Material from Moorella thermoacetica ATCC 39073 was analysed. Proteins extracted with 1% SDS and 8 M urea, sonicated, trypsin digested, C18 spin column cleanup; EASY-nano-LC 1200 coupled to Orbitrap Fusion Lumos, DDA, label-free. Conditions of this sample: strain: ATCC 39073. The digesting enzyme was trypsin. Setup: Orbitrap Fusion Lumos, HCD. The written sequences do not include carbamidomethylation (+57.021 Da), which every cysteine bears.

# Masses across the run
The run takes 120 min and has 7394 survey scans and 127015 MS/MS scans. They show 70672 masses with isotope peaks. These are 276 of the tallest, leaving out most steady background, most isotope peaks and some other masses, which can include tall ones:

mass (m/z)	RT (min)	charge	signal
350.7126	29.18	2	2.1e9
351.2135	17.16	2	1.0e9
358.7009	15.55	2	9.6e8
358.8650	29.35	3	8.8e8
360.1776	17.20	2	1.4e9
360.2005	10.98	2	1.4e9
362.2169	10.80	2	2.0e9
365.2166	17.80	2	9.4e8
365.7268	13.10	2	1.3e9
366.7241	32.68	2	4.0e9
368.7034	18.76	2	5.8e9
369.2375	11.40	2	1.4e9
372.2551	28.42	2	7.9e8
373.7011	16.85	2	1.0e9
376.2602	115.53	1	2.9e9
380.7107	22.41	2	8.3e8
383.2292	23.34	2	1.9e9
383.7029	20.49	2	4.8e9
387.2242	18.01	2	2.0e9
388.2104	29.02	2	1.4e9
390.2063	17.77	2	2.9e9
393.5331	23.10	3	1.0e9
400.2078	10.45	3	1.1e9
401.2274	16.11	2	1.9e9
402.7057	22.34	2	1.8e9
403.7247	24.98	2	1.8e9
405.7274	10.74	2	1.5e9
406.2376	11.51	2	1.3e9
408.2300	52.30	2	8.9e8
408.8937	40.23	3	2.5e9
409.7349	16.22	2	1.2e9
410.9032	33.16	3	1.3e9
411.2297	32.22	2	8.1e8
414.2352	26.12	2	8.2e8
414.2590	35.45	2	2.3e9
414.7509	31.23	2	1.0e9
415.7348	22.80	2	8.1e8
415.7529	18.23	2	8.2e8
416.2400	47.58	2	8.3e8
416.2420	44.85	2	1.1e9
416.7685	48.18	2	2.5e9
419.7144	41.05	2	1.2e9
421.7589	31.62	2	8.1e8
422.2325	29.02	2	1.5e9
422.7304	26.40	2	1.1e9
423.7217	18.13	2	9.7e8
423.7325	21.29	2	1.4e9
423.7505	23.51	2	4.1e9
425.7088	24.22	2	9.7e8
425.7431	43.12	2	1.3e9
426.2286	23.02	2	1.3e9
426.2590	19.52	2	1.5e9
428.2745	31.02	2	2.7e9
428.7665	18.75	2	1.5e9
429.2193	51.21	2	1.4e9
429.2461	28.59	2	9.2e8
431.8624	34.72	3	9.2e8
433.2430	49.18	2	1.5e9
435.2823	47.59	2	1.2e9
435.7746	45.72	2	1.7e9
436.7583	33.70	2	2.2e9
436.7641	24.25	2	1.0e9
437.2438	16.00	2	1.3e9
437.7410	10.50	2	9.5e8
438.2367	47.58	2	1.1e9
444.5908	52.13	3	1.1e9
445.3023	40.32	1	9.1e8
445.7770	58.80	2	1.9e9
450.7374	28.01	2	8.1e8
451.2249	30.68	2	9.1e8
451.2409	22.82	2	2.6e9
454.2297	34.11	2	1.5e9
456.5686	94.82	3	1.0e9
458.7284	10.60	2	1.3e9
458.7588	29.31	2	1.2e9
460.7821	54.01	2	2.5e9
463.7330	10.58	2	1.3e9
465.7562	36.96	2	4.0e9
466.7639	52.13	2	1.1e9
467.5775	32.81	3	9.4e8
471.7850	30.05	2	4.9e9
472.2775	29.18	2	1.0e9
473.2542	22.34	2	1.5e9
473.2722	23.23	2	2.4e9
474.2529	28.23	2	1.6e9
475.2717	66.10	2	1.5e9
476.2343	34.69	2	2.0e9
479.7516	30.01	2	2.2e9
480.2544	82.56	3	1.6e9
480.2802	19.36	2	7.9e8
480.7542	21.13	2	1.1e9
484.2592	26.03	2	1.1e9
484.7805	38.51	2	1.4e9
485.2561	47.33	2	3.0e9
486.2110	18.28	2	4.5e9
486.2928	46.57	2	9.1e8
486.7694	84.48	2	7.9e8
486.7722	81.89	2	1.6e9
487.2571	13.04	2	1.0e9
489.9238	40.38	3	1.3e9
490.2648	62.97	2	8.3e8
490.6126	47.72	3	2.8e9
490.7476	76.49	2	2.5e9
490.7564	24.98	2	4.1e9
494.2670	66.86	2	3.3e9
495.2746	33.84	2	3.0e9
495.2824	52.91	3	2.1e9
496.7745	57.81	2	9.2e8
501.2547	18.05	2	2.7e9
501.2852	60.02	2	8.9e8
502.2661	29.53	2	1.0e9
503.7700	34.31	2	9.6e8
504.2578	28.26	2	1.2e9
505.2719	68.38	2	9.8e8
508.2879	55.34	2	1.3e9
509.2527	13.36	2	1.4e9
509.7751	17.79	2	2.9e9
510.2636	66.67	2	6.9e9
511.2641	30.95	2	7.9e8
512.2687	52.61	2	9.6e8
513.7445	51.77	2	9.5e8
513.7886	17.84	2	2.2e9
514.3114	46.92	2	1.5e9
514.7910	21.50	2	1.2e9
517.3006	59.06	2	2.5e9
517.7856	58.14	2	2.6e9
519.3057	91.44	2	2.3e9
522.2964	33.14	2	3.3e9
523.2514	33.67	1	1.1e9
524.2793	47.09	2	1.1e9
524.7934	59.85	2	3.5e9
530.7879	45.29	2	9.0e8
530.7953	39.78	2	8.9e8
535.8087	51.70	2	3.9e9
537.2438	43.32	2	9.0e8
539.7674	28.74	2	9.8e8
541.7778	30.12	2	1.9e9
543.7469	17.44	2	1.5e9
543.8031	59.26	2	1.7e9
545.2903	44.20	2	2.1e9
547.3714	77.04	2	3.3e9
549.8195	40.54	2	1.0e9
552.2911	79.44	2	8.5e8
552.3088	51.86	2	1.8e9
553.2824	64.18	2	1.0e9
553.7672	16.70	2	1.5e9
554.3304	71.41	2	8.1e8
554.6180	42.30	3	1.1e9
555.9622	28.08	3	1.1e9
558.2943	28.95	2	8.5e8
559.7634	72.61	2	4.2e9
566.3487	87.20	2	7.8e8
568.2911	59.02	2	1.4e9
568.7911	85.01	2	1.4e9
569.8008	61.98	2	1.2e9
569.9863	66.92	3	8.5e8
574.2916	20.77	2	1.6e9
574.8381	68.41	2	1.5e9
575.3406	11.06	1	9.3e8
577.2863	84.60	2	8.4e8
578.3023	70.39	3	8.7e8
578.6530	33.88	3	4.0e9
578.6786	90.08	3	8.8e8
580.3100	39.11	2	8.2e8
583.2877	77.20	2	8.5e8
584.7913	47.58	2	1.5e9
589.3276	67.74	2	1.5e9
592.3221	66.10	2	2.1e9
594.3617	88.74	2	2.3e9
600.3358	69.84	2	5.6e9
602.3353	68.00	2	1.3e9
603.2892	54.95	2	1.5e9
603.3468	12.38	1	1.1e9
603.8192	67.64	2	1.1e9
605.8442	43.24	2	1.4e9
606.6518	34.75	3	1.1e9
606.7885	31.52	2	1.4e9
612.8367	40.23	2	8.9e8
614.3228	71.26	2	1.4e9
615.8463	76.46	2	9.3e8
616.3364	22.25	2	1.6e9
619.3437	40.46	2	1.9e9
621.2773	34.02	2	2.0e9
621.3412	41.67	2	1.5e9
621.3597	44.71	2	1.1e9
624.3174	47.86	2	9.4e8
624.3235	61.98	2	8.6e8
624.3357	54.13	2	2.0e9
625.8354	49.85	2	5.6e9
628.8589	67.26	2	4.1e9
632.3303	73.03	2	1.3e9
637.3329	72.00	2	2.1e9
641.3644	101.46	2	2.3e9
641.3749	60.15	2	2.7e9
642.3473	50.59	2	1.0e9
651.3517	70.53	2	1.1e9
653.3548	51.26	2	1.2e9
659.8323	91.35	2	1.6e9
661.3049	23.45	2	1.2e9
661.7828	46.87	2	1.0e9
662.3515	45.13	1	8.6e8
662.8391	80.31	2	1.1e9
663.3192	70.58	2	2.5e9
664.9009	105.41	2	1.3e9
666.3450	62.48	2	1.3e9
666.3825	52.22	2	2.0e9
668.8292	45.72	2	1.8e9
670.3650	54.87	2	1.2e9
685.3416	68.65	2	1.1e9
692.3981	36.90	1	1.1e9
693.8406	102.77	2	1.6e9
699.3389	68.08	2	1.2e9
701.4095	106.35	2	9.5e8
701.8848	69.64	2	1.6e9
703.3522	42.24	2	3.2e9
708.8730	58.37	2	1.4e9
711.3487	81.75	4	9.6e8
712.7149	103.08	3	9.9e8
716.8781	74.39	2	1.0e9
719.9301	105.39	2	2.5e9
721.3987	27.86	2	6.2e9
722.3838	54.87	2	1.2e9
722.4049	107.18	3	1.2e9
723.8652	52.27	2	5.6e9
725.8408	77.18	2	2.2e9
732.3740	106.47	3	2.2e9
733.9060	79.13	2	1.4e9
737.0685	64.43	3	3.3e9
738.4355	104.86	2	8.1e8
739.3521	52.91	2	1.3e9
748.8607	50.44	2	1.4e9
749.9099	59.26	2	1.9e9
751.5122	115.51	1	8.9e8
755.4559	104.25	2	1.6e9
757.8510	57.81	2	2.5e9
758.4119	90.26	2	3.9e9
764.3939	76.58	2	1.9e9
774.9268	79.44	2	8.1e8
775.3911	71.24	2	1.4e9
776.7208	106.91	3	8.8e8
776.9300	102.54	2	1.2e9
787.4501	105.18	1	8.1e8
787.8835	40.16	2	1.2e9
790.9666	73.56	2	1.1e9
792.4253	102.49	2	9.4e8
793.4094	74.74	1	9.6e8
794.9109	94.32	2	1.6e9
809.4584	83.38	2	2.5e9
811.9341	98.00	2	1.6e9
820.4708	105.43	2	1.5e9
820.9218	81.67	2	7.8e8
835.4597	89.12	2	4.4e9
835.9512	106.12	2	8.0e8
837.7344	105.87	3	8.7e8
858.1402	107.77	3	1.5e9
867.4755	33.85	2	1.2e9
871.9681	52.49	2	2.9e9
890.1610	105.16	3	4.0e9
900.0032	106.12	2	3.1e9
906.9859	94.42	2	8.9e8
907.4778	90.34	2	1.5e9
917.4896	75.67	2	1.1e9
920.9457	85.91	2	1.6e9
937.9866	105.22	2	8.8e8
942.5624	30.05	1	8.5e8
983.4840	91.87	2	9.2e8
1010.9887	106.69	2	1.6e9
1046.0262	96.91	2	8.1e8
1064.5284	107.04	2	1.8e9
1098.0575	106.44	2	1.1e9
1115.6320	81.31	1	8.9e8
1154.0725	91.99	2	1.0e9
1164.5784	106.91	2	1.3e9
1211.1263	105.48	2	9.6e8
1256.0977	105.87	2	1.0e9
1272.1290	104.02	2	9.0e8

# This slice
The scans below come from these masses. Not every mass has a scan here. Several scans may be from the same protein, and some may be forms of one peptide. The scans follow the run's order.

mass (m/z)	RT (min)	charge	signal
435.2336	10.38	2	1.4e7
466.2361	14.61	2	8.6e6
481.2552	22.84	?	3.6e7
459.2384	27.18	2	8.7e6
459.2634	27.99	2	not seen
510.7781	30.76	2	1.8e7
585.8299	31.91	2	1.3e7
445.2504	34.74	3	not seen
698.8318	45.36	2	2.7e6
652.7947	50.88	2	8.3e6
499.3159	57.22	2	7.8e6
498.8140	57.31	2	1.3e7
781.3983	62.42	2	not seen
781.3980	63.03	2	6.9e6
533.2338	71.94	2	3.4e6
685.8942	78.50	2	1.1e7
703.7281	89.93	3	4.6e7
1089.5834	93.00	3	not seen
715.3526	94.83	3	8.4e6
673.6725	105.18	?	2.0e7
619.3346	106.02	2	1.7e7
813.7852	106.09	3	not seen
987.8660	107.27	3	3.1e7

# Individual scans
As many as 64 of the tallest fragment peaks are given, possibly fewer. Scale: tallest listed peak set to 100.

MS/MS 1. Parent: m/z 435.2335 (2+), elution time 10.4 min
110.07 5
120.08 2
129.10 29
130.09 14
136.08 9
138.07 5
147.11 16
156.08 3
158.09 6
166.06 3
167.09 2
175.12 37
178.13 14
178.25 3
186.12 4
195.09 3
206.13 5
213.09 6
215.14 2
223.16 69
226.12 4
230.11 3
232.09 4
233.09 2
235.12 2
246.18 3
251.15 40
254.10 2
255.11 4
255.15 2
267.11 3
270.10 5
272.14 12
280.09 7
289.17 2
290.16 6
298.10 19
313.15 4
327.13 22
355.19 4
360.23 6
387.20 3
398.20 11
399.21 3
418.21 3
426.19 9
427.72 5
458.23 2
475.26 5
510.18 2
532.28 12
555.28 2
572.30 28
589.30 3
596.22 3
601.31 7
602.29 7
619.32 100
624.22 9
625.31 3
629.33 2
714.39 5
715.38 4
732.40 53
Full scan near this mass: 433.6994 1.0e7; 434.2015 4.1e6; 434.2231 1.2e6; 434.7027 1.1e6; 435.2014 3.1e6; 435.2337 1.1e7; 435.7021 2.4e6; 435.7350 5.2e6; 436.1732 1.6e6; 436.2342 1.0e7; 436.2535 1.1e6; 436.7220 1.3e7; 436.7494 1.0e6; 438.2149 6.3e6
What each peak is: 619.32 is y6, 223.16 is a2, 732.40 is y7, 251.15 is b2, 175.12 is y1, 272.14 is y2-NH3, 532.28 is y5, 601.31 is y6-H2O, 602.29 is y6-NH3, 158.09 is y1-NH3, 714.39 is y7-H2O, 110.07 is Imm-H, 232.09 is internal SGS, 458.23 is y4-NH3, 289.17 is y2
Likeliest peptide: HLSGSVNR (very strong)
From: cysteine desulfurase (Moth_1403, Q2RIM3)

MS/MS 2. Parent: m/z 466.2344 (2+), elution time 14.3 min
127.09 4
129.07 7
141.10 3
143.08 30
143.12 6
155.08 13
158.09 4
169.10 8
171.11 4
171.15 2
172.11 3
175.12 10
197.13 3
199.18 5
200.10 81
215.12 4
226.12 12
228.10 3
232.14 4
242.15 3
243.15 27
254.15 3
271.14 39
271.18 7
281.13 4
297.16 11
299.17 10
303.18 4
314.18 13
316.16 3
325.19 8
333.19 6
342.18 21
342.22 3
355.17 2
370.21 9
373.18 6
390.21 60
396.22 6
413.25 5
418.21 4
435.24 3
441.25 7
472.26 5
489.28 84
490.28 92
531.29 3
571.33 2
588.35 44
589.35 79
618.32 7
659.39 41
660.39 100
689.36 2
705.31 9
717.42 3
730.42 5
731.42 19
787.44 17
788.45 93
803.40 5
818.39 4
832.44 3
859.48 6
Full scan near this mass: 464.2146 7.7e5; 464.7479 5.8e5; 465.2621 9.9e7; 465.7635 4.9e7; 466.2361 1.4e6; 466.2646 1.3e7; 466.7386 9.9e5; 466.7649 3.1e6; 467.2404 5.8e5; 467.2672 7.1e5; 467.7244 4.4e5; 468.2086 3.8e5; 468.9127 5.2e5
What each peak is: 175.12 is y1, 618.32 is y6, 129.07 is b2, 803.40 is y9, 232.14 is y2, 158.09 is a3, 215.12 is y2-NH3, 418.21 is y4, 303.18 is y3, 531.29 is y5, 689.36 is y7
Likeliest peptide: GAGGASLDAGR (strong)
From: cysteine desulfurase (Moth_1403, Q2RIM3)
Further peaks fit a co-eluting peptide: AAGAAVVGTGR/2 at m/z 465.26, with 143.08 is b2, 200.10 is b3, 271.14 is b4, 333.19 is y3, 342.18 is b5, 390.21 is y4, 441.25 is b6, 489.28 is y5, 588.35 is y6, 659.39 is y7, 730.42 is y8, 787.44 is y9

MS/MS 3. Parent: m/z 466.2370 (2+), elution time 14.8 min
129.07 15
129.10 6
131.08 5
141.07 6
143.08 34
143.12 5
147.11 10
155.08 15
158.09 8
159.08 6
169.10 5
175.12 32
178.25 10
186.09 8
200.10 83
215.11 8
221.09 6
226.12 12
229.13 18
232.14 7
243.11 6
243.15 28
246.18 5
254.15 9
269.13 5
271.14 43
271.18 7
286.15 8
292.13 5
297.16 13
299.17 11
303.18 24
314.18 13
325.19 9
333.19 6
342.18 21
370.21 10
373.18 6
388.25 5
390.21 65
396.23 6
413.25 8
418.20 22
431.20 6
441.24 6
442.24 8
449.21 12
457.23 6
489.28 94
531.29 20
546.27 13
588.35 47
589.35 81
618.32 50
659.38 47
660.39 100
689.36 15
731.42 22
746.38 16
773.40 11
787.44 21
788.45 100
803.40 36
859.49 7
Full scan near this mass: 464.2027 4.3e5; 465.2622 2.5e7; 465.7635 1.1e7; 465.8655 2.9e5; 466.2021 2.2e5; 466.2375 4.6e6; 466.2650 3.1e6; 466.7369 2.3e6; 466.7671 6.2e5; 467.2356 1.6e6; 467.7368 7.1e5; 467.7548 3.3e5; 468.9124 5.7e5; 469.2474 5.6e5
The same precursor as scan 2 and at about the same time. The peaks in common include scan 2's y1, y2, y3, y4, y5, y6, y7 and y9.
What each peak is: 618.32 is y6, 803.40 is y9, 175.12 is y1, 303.18 is y3, 418.20 is y4, 531.29 is y5, 746.38 is y8, 129.07 is b2, 689.36 is y7, 158.09 is a3, 186.09 is b3, 286.15 is y3-NH3, 215.11 is y2-NH3, 232.14 is y2, 457.23 is p-H2O++, 243.11 is b4
Likeliest peptide: GAGGASLDAGR (strong)
From: cysteine desulfurase (Moth_1403, Q2RIM3)
Further peaks fit a co-eluting peptide: AAGAAVVGTGR/2 at m/z 465.26, with 143.08 is b2, 200.10 is b3, 271.14 is b4, 342.18 is b5, 390.21 is y4, 489.28 is y5, 588.35 is y6, 659.38 is y7, 787.44 is y9

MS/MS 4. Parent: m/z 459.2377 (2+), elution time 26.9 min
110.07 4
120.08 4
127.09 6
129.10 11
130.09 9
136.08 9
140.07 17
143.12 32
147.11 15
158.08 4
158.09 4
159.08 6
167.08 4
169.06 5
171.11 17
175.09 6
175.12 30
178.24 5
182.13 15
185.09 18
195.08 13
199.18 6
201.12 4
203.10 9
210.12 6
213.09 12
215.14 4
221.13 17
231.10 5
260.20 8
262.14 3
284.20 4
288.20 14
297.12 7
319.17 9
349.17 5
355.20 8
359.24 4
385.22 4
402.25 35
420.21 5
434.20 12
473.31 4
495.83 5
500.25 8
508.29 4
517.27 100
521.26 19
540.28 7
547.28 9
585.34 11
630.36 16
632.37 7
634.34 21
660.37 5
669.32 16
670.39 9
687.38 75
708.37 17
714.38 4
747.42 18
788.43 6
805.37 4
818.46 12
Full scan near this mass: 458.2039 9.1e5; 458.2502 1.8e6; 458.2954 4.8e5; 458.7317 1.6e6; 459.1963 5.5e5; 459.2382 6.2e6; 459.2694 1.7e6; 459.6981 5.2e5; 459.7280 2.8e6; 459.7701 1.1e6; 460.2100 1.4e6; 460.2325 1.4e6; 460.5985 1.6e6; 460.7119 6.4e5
What each peak is: 517.27 is y4, 687.38 is y6, 402.25 is y3, 175.12 is y1, 630.36 is y5, 288.20 is y2, 213.09 is b2-H2O, 203.10 is a2, 500.25 is y4-NH3, 788.43 is y7, 159.08 is internal TG, 231.10 is b2, 158.09 is y1-NH3, 385.22 is y3-NH3
Likeliest peptide: ETGLDNIR (very strong)
From: cysteine desulfurase (Moth_1403, Q2RIM3)
Further peaks fit a co-eluting peptide: VAILTASDK/2 at m/z 459.27, with 147.11 is y1, 171.11 is b2, 262.14 is y2, 284.20 is b3, 349.17 is y3, 420.21 is y4, 521.26 is y5, 634.34 is y6, 747.42 is y7, 818.46 is y8

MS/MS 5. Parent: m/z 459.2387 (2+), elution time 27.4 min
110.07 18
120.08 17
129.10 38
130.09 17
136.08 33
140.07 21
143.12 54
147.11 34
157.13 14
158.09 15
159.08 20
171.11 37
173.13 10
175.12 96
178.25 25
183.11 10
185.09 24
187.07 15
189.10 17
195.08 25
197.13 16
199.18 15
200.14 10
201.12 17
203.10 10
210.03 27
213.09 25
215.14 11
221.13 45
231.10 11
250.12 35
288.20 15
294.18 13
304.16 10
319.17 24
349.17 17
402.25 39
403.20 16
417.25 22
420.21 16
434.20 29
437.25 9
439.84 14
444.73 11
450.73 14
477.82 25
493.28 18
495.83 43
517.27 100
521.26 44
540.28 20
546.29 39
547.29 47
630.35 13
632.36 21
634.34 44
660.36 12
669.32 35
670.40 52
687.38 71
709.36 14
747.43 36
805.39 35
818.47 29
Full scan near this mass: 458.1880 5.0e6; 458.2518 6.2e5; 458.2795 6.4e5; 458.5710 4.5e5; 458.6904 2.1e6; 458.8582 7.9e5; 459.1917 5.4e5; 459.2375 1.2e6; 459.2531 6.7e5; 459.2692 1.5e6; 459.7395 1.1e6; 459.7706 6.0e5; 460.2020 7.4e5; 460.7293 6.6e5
The same precursor as scan 4 and at about the same time. Recurring here: that scan's b2, y1, y2, y3, y4, y5 and y6.
What each peak is: 517.27 is y4, 175.12 is y1, 687.38 is y6, 402.25 is y3, 213.09 is b2-H2O, 288.20 is y2, 158.09 is y1-NH3, 630.35 is y5, 231.10 is b2, 203.10 is a2
Likeliest peptide: ETGLDNIR (very strong)
From: cysteine desulfurase (Moth_1403, Q2RIM3)
Further peaks fit a co-eluting peptide: VAILTASDK/2 at m/z 459.27, with 147.11 is y1, 171.11 is b2, 349.17 is y3, 420.21 is y4, 521.26 is y5, 634.34 is y6, 818.47 is y8

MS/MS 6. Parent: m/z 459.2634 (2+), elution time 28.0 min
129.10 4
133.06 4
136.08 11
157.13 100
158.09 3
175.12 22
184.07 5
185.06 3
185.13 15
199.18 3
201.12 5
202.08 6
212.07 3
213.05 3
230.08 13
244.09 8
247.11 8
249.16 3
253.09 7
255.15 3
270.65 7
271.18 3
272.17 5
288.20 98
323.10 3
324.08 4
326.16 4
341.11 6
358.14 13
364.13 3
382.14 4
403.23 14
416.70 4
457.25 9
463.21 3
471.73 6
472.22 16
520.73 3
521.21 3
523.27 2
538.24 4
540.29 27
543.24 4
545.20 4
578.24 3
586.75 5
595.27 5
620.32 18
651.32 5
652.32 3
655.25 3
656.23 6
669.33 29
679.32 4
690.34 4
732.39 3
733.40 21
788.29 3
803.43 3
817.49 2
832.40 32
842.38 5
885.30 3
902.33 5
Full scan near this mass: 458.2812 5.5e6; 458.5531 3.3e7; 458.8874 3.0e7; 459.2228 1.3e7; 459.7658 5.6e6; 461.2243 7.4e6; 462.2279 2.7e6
What each peak is: 157.13 is a2, 175.12 is y1, 733.40 is y6, 620.32 is y5, 185.13 is b2, 136.08 is Imm-Y, 457.25 is y4, 272.17 is y2, 255.15 is y2-NH3, 158.09 is y1-NH3
Likeliest peptide: AIIYNAPR (very strong)
From: DUF3842 family protein (Moth_1707, Q2RHT0)
Further peaks fit a co-eluting peptide: AINDQYEHDIR/3 at m/z 458.55, with 288.20 is y2, 403.23 is y3, 540.29 is y4, 669.33 is y5, 832.40 is y6

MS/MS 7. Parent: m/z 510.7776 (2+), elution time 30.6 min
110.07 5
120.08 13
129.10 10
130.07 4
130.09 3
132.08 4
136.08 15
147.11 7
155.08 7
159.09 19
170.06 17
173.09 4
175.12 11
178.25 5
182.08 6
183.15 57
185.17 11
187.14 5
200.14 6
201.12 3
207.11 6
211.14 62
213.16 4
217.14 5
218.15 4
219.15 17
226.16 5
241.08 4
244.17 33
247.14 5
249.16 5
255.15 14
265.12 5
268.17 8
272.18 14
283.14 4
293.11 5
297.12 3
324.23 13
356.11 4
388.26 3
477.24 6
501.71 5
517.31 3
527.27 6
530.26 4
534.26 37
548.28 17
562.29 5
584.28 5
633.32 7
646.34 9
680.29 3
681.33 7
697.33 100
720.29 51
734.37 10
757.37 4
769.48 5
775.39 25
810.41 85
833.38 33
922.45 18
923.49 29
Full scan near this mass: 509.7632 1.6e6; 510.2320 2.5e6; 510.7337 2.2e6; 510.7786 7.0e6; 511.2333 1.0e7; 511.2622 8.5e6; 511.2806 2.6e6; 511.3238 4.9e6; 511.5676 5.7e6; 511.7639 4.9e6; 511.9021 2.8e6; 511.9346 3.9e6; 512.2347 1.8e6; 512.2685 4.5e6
What each peak is: 697.33 is y7, 810.41 is y8, 211.14 is b2, 183.15 is a2, 534.26 is y6, 923.49 is y9, 136.08 is Imm-Y, 324.23 is b3, 175.12 is y1, 477.24 is y5
Likeliest peptide: PLIYGGTGSR (very strong)
From: cysteine desulfurase (Moth_1403, Q2RIM3)

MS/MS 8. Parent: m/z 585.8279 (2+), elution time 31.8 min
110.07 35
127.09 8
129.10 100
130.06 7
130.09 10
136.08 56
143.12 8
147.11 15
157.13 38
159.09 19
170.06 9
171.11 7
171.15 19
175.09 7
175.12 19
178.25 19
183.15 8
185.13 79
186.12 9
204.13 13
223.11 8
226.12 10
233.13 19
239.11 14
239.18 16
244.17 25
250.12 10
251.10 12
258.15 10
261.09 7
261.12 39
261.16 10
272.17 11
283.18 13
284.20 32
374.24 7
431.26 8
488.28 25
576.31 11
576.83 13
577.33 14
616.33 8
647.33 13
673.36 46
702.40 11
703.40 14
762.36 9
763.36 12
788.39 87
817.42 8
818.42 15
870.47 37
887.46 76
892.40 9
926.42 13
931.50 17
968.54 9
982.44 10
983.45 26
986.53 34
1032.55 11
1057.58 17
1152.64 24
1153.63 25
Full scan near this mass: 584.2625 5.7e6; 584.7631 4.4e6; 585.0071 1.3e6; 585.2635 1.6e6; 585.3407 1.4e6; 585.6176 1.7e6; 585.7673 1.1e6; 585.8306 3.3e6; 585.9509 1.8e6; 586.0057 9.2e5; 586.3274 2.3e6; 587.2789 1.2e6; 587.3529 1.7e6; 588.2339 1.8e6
What each peak is: 129.10 is y1-H2O, 788.39 is y9, 185.13 is b2, 887.46 is y10, 673.36 is y8, 157.13 is a2, 986.53 is y11, 284.20 is b3, 488.28 is y6, 1057.58 is y12, 147.11 is y1, 577.33 is p-H2O++ isotope, 576.83 is p-H2O++, 204.13 is y2, 130.09 is y1-NH3, 186.12 is y2-H2O, 431.26 is y5, 374.24 is y4
Likeliest peptide: IAVVDGQGGGIGK (very strong)
From: DUF3842 family protein (Moth_1707, Q2RHT0)

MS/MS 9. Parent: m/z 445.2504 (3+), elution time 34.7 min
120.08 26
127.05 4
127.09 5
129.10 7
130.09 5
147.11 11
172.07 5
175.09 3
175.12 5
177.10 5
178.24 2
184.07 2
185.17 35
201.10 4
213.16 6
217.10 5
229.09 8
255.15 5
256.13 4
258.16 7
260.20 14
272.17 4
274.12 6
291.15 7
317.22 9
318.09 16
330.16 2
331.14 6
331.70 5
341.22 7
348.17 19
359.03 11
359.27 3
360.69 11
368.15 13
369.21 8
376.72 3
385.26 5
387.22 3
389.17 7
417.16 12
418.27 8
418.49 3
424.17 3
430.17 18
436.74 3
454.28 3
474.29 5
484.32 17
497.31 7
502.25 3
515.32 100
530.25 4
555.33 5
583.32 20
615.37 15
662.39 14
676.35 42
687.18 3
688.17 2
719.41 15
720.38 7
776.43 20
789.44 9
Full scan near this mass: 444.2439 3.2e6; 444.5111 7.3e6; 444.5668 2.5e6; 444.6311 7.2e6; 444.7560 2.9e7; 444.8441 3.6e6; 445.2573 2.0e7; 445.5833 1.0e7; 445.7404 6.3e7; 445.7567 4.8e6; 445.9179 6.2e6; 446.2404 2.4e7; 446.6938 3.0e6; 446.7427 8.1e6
What each peak is: 662.39 is b6, 147.11 is y1, 129.10 is y1-H2O, 331.70 is b6++, 130.09 is y1-NH3
Likeliest peptide: KYGLLSPEDLAK (weak); or LFRQGQMNVLK (very weak)
From: IrrE N-terminal-like domain-containing protein (Maut_00524, A0AAC9MT25, Neomoorella thermoacetica), if the peptide is right
Further peaks fit a co-eluting peptide: GGGGFPTGLK/2 at m/z 445.74, with 172.07 is b3, 229.09 is b4, 260.20 is y2, 317.22 is y3, 418.27 is y4, 515.32 is y5, 719.41 is y7, 776.43 is y8

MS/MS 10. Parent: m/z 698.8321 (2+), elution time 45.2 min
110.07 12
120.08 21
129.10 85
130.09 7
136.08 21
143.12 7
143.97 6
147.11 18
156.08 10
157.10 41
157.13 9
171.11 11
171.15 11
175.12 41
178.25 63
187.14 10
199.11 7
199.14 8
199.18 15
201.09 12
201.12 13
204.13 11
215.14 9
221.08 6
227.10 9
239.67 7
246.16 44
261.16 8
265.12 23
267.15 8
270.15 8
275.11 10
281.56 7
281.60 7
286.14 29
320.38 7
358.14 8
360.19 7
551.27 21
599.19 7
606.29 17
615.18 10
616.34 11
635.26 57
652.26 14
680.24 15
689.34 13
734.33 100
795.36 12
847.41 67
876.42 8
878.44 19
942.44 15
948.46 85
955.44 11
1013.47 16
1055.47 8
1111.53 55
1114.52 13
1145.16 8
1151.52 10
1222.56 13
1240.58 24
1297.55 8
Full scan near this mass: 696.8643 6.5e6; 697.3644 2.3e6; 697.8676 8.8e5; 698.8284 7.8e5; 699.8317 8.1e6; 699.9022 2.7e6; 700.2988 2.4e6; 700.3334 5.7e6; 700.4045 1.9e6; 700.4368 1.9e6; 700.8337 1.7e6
What each peak is: 734.33 is y6, 948.46 is y8, 129.10 is a2, 847.41 is y7, 635.26 is y5, 1111.53 is y9, 246.16 is y2, 175.12 is y1, 157.10 is b2, 286.14 is b3, 1240.58 is y10, 265.12 is internal YT, 136.08 is Imm-Y, 1222.56 is b11, 187.14 is internal TI-CO, 1151.52 is b10, 215.14 is internal TI
Likeliest peptide: GVEYTIVNCDAR (very strong)
From: cysteine desulfurase (Moth_1403, Q2RIM3)

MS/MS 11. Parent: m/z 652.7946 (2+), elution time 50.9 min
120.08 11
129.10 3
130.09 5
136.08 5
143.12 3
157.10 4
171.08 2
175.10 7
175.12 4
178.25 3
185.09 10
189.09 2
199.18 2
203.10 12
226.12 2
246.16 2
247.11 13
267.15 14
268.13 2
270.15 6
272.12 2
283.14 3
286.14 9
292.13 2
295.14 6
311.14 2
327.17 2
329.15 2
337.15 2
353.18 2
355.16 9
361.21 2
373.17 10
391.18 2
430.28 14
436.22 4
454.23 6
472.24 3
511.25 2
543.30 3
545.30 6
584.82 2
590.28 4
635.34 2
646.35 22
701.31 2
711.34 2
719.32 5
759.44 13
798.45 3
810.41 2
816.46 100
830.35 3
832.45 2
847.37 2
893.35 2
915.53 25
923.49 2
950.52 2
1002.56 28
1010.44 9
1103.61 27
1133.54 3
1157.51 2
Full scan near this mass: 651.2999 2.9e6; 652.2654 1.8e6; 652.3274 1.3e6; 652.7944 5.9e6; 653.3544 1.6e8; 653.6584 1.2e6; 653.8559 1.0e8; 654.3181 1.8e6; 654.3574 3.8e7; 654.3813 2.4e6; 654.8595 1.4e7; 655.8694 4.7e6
What each peak is: 267.15 is a2, 120.08 is Imm-F, 1010.44 is y9, 295.14 is b2, 136.08 is Imm-Y, 719.32 is y7, 590.28 is y6, 830.35 is y8-NH3, 1157.51 is y10, 701.31 is y7-H2O, 847.37 is y8, 361.21 is y3
Likeliest peptide: FFYQEGGDKDV (strong)
From: DUF3842 family protein (Moth_1707, Q2RHT0)
Further peaks fit a co-eluting peptide: TTTSVGLTDALAR/2 at m/z 653.35, with 175.12 is y1, 203.10 is b2, 246.16 is y2, 391.18 is b4, 430.28 is y4, 545.30 is y5, 646.35 is y6, 759.44 is y7, 816.46 is y8, 915.53 is y9, 1002.56 is y10, 1103.61 is y11

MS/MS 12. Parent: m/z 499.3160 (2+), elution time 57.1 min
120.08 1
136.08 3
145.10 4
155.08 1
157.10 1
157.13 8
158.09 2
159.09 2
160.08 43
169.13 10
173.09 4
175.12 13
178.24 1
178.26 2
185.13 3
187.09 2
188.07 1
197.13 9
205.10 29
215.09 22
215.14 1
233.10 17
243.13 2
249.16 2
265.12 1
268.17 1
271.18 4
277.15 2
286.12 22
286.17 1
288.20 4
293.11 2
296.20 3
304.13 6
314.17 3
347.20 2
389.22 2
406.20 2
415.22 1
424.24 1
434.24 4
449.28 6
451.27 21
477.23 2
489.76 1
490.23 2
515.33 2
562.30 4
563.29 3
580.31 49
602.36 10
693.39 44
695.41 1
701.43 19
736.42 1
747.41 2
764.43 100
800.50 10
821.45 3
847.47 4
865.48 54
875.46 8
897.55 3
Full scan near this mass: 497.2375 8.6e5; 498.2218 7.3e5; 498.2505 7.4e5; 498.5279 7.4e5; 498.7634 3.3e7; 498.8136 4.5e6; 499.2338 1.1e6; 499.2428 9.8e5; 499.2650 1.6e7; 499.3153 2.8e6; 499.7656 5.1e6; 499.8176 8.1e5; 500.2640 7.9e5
What each peak is: 701.43 is y6, 175.12 is y1, 169.13 is a2, 800.50 is y7, 602.36 is y5, 197.13 is b2, 449.28 is y8++, 271.18 is y2-NH3, 288.20 is y2, 897.55 is y8, 296.20 is b3, 158.09 is y1-NH3, 515.33 is y4
Likeliest peptide: VPVVSLNIR with an M+1 precursor (very strong)
From: cysteine desulfurase (Moth_1403, Q2RIM3)

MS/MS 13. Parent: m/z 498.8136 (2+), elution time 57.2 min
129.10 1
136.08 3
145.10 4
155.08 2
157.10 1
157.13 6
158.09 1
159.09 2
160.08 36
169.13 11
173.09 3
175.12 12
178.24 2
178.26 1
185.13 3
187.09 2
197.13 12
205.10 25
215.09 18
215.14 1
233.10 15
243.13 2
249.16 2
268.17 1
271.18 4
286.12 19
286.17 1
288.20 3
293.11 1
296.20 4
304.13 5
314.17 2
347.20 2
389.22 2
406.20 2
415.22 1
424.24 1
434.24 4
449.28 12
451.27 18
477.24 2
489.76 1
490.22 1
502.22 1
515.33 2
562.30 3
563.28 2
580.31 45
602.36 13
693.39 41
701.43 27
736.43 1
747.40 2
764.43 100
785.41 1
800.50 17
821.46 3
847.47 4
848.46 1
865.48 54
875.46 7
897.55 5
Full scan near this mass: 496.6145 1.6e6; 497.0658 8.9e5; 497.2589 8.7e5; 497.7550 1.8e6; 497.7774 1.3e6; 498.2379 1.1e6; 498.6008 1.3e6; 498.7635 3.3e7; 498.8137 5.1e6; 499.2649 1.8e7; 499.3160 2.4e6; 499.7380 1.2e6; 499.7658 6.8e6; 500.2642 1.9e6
What each peak is: 701.43 is y6, 800.50 is y7, 602.36 is y5, 449.28 is y8++, 175.12 is y1, 197.13 is b2, 169.13 is a2, 897.55 is y8, 296.20 is b3, 271.18 is y2-NH3, 288.20 is y2, 515.33 is y4, 158.09 is y1-NH3
Likeliest peptide: VPVVSLNIR (very strong)
From: cysteine desulfurase (Moth_1403, Q2RIM3)

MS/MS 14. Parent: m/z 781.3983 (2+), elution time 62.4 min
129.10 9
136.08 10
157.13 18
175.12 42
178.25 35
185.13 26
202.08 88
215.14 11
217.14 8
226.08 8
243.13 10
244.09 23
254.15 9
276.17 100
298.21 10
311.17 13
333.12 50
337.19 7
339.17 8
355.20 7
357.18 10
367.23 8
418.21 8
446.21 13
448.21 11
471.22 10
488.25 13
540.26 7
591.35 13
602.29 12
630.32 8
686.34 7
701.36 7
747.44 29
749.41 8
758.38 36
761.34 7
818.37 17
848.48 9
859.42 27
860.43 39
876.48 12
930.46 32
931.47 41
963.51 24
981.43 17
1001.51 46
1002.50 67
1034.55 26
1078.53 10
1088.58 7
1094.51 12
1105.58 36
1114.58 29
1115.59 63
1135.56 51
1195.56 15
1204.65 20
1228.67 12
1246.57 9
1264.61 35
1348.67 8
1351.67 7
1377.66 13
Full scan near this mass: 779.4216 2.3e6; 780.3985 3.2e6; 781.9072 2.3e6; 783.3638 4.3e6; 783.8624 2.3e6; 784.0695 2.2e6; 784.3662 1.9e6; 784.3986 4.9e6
What each peak is: 175.12 is y1, 1114.58 is b11, 981.43 is y9, 818.37 is y8, 1195.56 is y11, 1094.51 is y10, 448.21 is y4, 136.08 is Imm-Y, 367.23 is b4, 761.34 is y7, 1351.67 is y13
Likeliest peptide: LPGVTLYGPTDSGER (strong)
From: cysteine desulfurase (Moth_1403, Q2RIM3)
Further peaks fit a co-eluting peptide: SNMILAATGVNPDTR/2 at m/z 780.40, with 202.08 is b2, 276.17 is y2, 333.12 is b3, 446.21 is b4, 488.25 is y4, 602.29 is y5, 701.36 is y6, 758.38 is y7, 930.46 is y9, 1001.51 is y10

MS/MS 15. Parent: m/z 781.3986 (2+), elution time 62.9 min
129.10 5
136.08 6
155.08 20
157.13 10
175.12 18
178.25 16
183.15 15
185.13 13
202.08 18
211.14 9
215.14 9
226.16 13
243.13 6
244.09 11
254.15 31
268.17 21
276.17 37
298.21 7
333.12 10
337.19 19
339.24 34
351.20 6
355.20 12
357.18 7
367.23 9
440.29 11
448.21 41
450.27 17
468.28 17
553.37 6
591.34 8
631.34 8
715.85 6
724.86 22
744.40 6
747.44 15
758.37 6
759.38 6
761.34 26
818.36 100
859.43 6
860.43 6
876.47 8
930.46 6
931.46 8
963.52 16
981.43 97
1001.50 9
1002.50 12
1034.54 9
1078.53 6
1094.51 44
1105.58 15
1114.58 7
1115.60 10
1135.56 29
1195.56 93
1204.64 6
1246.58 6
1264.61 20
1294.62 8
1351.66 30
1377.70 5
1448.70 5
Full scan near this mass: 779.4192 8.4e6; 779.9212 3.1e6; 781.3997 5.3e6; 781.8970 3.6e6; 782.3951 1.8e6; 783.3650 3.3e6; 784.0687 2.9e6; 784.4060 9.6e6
The same precursor as scan 14. Shared peaks include scan 14's y1, y4, y7, y8, y9, y10, y11 and y13.
What each peak is: 818.36 is y8, 981.43 is y9, 1195.56 is y11, 1094.51 is y10, 448.21 is y4, 339.24 is a4, 254.15 is internal PGV, 1351.66 is y13, 761.34 is y7, 724.86 is y14++, 268.17 is b3, 155.08 is internal PG, 175.12 is y1, 450.27 is b5-H2O, 468.28 is b5, 183.15 is a2, 355.20 is internal PGVT, 440.29 is a5, 367.23 is b4, 215.14 is internal TL, 211.14 is b2, 1294.62 is y12, 631.34 is internal PGVTLY, 1114.58 is b11, 715.85 is y14-H2O++, 136.08 is Imm-Y, 1448.70 is y14
Likeliest peptide: LPGVTLYGPTDSGER (very strong)
From: cysteine desulfurase (Moth_1403, Q2RIM3)
Further peaks fit a co-eluting peptide: SNMILAATGVNPDTR/2 at m/z 780.40, with 202.08 is b2, 276.17 is y2, 333.12 is b3, 758.37 is y7, 859.43 is b9, 930.46 is y9, 1001.50 is y10

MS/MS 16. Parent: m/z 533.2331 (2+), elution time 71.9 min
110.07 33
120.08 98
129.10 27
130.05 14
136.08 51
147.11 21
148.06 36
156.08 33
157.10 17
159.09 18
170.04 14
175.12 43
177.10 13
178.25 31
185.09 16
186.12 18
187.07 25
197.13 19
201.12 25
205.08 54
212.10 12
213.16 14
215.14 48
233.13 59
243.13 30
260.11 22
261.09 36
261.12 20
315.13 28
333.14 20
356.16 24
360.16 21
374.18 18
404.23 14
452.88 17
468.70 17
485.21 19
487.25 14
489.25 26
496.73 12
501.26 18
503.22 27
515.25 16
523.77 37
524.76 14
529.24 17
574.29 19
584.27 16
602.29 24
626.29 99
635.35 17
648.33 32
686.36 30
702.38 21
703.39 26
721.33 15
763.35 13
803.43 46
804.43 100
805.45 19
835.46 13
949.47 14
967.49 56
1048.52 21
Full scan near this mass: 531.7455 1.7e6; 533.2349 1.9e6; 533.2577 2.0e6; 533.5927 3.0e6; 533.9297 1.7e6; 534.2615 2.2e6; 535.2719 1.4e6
What each peak is: 205.08 is y2, 215.14 is a2, 148.06 is y1, 243.13 is b2, 315.13 is y3-H2O, 503.22 is b4, 187.07 is y2-H2O, 602.29 is b5, 356.16 is b3-H2O, 360.16 is internal MEV, 333.14 is y3, 574.29 is a5, 485.21 is b4-H2O, 374.18 is b3, 584.27 is b5-H2O, 130.05 is y1-H2O
Likeliest peptide: ELMEVMQGE (very strong)
From: cysteine desulfurase (Moth_1403, Q2RIM3)

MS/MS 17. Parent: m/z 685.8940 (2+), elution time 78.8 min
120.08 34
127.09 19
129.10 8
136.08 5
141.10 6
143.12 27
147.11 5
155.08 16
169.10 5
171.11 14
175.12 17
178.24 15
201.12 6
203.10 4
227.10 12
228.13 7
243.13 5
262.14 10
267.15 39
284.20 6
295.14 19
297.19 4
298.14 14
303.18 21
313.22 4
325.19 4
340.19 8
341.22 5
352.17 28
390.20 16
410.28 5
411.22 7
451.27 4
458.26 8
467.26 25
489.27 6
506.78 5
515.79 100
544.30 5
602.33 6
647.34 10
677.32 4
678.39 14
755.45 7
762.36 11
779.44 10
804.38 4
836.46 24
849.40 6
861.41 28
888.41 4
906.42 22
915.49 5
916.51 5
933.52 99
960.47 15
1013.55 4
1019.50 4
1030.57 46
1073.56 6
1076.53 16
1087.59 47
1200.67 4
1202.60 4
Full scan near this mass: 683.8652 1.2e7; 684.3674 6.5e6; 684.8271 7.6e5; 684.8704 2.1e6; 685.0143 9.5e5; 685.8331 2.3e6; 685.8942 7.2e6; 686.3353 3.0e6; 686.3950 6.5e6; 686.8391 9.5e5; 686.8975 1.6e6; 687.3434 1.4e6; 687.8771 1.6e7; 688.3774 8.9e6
What each peak is: 515.79 is y10++, 933.52 is y9, 1087.59 is y11, 1030.57 is y10, 143.12 is a2, 467.26 is y9++, 836.46 is y8, 127.09 is internal GP-CO, 175.12 is y1, 155.08 is internal GP, 678.39 is y6, 171.11 is b2, 779.44 is y7, 458.26 is y9-H2O++, 228.13 is internal GGL, 284.20 is b3, 136.08 is Imm-Y, 506.78 is y10-H2O++, 544.30 is y11++, 341.22 is b4, 313.22 is a4, 1200.67 is y12, 451.27 is y3, 1013.55 is y10-NH3
Likeliest peptide: GLLGPPGTGGLYIR (very strong)
From: cysteine desulfurase (Moth_1403, Q2RIM3)

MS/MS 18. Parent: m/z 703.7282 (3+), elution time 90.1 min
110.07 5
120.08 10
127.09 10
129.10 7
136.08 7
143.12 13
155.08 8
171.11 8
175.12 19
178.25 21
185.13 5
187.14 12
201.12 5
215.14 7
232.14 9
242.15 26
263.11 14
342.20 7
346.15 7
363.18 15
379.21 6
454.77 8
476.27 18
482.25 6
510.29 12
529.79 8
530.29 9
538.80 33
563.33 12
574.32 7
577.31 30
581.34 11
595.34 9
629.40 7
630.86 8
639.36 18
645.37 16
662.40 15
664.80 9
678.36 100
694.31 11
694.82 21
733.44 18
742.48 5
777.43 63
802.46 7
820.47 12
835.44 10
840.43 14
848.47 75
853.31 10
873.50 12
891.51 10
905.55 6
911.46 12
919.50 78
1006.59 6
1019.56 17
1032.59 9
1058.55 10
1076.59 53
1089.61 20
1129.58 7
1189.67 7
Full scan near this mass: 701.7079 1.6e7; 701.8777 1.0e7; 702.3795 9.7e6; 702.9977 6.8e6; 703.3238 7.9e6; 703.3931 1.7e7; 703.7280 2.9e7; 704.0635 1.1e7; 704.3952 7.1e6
What each peak is: 678.36 is y6, 919.50 is y9, 848.47 is y8, 777.43 is y7, 1076.59 is b11, 538.80 is b11++, 577.31 is y5, 242.15 is b2, 1089.61 is y11, 175.12 is y1, 733.44 is b7, 476.27 is y4, 1019.56 is b10, 645.37 is b6-NH3, 363.18 is y3, 662.40 is b6, 143.12 is internal VA-CO, 873.50 is b18++, 820.47 is b8, 187.14 is internal TI-CO, 510.29 is b10++, 563.33 is b5, 891.51 is b9, 232.14 is y2, 530.29 is b11-NH3++, 595.34 is b12++, 1032.59 is y10, 630.86 is b13++, 171.11 is internal VA, 529.79 is b11-H2O++, 802.46 is b8-H2O, 215.14 is internal TI, 1189.67 is b12, 346.15 is y3-NH3, 379.21 is internal AHVA, 185.13 is internal LA, 110.07 is Imm-H, 201.12 is internal VT
Likeliest peptide: IQLAHVASAQGLAAVTTIMGR with an M+1 precursor (strong)
From: Dihydrolipoyl dehydrogenase (Moth_1763, Q2RHM5)

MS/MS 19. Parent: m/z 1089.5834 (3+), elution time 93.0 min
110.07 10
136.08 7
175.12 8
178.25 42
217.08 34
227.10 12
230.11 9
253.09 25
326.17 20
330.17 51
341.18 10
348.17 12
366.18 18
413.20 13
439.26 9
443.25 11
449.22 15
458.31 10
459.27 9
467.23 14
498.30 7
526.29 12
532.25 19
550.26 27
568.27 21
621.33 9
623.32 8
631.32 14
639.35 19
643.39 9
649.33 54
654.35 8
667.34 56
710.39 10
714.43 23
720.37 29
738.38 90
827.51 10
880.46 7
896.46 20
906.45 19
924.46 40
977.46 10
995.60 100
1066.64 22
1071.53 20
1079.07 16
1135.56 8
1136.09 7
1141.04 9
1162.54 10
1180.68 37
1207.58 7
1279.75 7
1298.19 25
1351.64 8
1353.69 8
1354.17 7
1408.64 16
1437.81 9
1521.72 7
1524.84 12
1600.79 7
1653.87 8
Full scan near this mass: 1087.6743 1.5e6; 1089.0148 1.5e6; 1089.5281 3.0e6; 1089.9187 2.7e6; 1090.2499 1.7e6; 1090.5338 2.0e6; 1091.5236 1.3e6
What each peak is: 995.60 is y11, 330.17 is b3, 1180.68 is y13, 217.08 is b2, 1298.19 is y26++, 714.43 is y8, 1066.64 is y12, 326.17 is internal PEV, 906.45 is b16-H2O++, 1079.07 is y22++, 526.29 is b5-H2O, 1524.84 is y17, 443.25 is b4, 341.18 is internal PDK, 827.51 is y9, 643.39 is y7, 439.26 is internal PEVL, 1437.81 is y16, 459.27 is y5, 654.35 is b6-H2O, 175.12 is y1, 136.08 is Imm-Y, 1279.75 is y14, 498.30 is y11++
Likeliest peptide: SELLTQPEVLPDKYESGTVNAPAIAALGAGVR (very strong)
From: cysteine desulfurase (Moth_1403, Q2RIM3)

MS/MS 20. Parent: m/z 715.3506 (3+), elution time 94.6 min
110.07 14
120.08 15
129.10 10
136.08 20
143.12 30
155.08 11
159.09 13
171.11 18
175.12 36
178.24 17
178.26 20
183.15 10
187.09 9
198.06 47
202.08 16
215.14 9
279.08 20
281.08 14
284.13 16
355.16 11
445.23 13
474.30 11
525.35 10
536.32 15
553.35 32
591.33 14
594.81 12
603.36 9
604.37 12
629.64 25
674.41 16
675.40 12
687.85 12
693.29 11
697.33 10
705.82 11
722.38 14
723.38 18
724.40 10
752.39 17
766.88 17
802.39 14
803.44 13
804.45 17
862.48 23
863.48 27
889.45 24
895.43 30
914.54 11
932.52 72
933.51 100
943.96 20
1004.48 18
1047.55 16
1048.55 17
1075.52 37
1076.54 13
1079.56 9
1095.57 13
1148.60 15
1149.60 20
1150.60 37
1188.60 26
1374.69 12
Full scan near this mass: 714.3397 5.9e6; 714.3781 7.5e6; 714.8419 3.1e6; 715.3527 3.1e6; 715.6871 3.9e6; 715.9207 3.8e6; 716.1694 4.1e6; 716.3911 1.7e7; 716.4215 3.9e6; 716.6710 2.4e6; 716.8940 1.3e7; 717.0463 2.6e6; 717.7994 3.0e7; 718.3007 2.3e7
What each peak is: 1075.52 is y9, 175.12 is y1, 895.43 is y16++, 143.12 is a2, 1188.60 is y10, 629.64 is y17+++, 889.45 is y7, 943.96 is y17++, 136.08 is Imm-Y, 171.11 is b2, 1004.48 is y8, 752.39 is y6, 766.88 is y13++, 284.13 is internal PGE, 802.39 is y14++, 110.07 is Imm-H, 445.23 is y7++, 159.09 is Imm-W, 687.85 is y11++, 1374.69 is y11, 594.81 is y10++, 355.16 is internal PGEA, 474.30 is y4
Likeliest peptide: GLSPGEASAWLADHYDIVSR (very strong)
From: cysteine desulfurase (Moth_1403, Q2RIM3)

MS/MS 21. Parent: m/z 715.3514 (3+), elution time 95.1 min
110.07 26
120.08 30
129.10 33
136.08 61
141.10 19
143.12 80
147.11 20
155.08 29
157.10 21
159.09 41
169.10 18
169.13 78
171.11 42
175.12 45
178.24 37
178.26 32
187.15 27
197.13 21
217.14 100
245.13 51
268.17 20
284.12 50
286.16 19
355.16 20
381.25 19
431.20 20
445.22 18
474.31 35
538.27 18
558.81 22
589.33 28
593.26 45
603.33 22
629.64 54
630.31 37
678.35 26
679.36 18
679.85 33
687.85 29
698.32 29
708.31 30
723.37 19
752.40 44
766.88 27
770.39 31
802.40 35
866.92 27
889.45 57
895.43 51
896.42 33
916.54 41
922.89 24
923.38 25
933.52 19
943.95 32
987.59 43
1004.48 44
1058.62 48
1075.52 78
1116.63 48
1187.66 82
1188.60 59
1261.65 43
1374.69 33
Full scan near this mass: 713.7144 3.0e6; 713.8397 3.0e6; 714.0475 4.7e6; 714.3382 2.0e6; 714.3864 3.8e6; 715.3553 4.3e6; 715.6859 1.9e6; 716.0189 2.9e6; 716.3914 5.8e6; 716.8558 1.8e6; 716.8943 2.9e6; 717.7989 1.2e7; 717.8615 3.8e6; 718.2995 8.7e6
The same precursor as scan 20. The peaks in common include that scan's y10, y11, y11++, y13++, y14++, y16++, y17++ and y17+++.
What each peak is: 143.12 is a2, 1075.52 is y9, 136.08 is Imm-Y, 1188.60 is y10, 889.45 is y7, 629.64 is y17+++, 895.43 is y16++, 284.12 is internal PGE, 175.12 is y1, 1004.48 is y8, 752.40 is y6, 171.11 is b2, 159.09 is Imm-W, 802.40 is y14++, 474.31 is y4, 1374.69 is y11, 943.95 is y17++, 687.85 is y11++, 589.33 is y5, 766.88 is y13++, 866.92 is y15++, 110.07 is Imm-H, 355.16 is internal PGEA, 723.37 is y12++, 445.22 is y7++, 538.27 is y9++
Likeliest peptide: GLSPGEASAWLADHYDIVSR (very strong)
From: cysteine desulfurase (Moth_1403, Q2RIM3)

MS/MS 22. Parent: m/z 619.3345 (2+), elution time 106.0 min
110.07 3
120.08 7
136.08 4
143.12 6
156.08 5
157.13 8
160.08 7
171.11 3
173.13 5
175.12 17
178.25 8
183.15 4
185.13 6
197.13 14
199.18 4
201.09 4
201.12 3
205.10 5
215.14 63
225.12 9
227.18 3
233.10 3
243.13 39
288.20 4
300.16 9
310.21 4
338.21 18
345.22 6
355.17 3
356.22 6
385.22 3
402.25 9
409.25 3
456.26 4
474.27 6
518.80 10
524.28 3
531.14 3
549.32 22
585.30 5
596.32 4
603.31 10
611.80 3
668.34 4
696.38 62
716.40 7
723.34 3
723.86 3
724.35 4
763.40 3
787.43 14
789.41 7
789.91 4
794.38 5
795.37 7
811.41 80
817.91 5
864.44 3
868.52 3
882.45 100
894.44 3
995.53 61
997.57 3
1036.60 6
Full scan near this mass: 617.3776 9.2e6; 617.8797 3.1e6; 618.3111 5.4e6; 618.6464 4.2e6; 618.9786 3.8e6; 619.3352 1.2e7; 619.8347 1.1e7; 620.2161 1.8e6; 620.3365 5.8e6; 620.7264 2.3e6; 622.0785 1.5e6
What each peak is: 882.45 is y7, 811.41 is y6, 215.14 is a2, 696.38 is y5, 995.53 is y8, 243.13 is b2, 549.32 is y4, 338.21 is b3-H2O, 175.12 is y1, 402.25 is y3, 225.12 is b2-H2O, 300.16 is internal LAD, 157.13 is internal LA-CO, 120.08 is Imm-F, 356.22 is b3, 185.13 is internal LA, 288.20 is y2, 199.18 is internal LL-CO, 227.18 is internal LL, 409.25 is b4-H2O, 385.22 is y3-NH3, 864.44 is y7-H2O
Likeliest peptide: ELLADFFNIR (very strong)
From: cysteine desulfurase (Moth_1403, Q2RIM3)

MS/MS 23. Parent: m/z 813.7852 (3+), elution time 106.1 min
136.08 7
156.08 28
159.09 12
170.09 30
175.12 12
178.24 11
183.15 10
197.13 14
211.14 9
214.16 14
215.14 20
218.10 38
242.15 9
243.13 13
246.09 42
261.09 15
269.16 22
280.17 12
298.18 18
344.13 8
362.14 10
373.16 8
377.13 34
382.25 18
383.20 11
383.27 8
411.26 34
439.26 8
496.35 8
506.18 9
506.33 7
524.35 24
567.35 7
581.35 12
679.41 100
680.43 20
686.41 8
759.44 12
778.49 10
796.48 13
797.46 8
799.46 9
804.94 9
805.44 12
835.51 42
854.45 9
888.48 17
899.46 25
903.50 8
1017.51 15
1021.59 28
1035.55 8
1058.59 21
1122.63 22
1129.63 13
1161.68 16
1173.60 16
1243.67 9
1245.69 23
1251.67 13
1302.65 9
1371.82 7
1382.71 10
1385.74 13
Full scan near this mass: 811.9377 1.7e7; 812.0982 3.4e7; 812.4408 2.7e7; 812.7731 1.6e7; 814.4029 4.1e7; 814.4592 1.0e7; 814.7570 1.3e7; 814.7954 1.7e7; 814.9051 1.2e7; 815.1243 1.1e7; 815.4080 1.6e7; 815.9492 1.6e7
What each peak is: 1161.68 is y10, 796.48 is y7-H2O, 175.12 is y1, 581.35 is y10++, 799.46 is y14++, 686.41 is y12++, 373.16 is b4, 797.46 is y7-NH3, 1371.82 is y12
Likeliest peptide: SGVEVIGVTPEPLPHLIEALVNR (very weak)
From: DUF3842 family protein (Moth_1707, Q2RHT0), if the peptide is right
Further peaks fit a co-eluting peptide: QIAANAGLEGSVIVER/2 at m/z 813.95, with 242.15 is b2, 759.44 is y7, 888.48 is y8, 1058.59 is y10, 1129.63 is y11, 1243.67 is y12, 1385.74 is y14

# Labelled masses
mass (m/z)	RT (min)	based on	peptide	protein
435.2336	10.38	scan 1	HLSGSVNR	cysteine desulfurase (Q2RIM3)
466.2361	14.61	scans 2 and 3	GAGGASLDAGR	cysteine desulfurase (Q2RIM3)
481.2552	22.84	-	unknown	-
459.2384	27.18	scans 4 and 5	ETGLDNIR	cysteine desulfurase (Q2RIM3)
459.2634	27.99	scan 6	AIIYNAPR	DUF3842 family protein (Q2RHT0)
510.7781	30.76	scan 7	PLIYGGTGSR	cysteine desulfurase (Q2RIM3)
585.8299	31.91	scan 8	IAVVDGQGGGIGK	DUF3842 family protein (Q2RHT0)
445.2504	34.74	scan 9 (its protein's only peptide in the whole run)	KYGLLSPEDLAK (uncertain)	IrrE N-terminal-like domain-containing protein (A0AAC9MT25), if the peptide is right (rests on one peptide)
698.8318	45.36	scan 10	GVEYTIVNCDAR	cysteine desulfurase (Q2RIM3)
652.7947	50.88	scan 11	FFYQEGGDKDV	DUF3842 family protein (Q2RHT0)
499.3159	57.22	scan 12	VPVVSLNIR with an M+1 precursor	cysteine desulfurase (Q2RIM3)
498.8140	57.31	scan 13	VPVVSLNIR	cysteine desulfurase (Q2RIM3)
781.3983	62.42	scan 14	LPGVTLYGPTDSGER	cysteine desulfurase (Q2RIM3)
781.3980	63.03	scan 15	LPGVTLYGPTDSGER	cysteine desulfurase (Q2RIM3)
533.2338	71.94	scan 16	ELMEVMQGE	cysteine desulfurase (Q2RIM3)
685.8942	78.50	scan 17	GLLGPPGTGGLYIR	cysteine desulfurase (Q2RIM3)
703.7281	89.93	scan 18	IQLAHVASAQGLAAVTTIMGR with an M+1 precursor	Dihydrolipoyl dehydrogenase (Q2RHM5)
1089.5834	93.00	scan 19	SELLTQPEVLPDKYESGTVNAPAIAALGAGVR	cysteine desulfurase (Q2RIM3)
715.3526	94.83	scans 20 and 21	GLSPGEASAWLADHYDIVSR	cysteine desulfurase (Q2RIM3)
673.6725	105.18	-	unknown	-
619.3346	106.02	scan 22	ELLADFFNIR	cysteine desulfurase (Q2RIM3)
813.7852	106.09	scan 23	SGVEVIGVTPEPLPHLIEALVNR (only a guess)	DUF3842 family protein (Q2RHT0), if the peptide is right
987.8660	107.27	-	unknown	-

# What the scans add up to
- Scans 1, 2, 3, 4, 5, 7, 10, 12, 13, 14, 15, 16, 17, 19, 20, 21 and 22: 12 peptides of cysteine desulfurase (Moth_1403, Q2RIM3). These scans cover residues 27-45, 52-61, 111-122, 200-213, 220-261, 265-272, 289-332 and 375-383 of its 383 residues.
- Scans 6, 8 and 11: 3 peptides of DUF3842 family protein (Moth_1707, Q2RHT0). These scans cover residues 36-48, 91-98 and 166-176 of its 176 residues. Scan 23 may belong here too.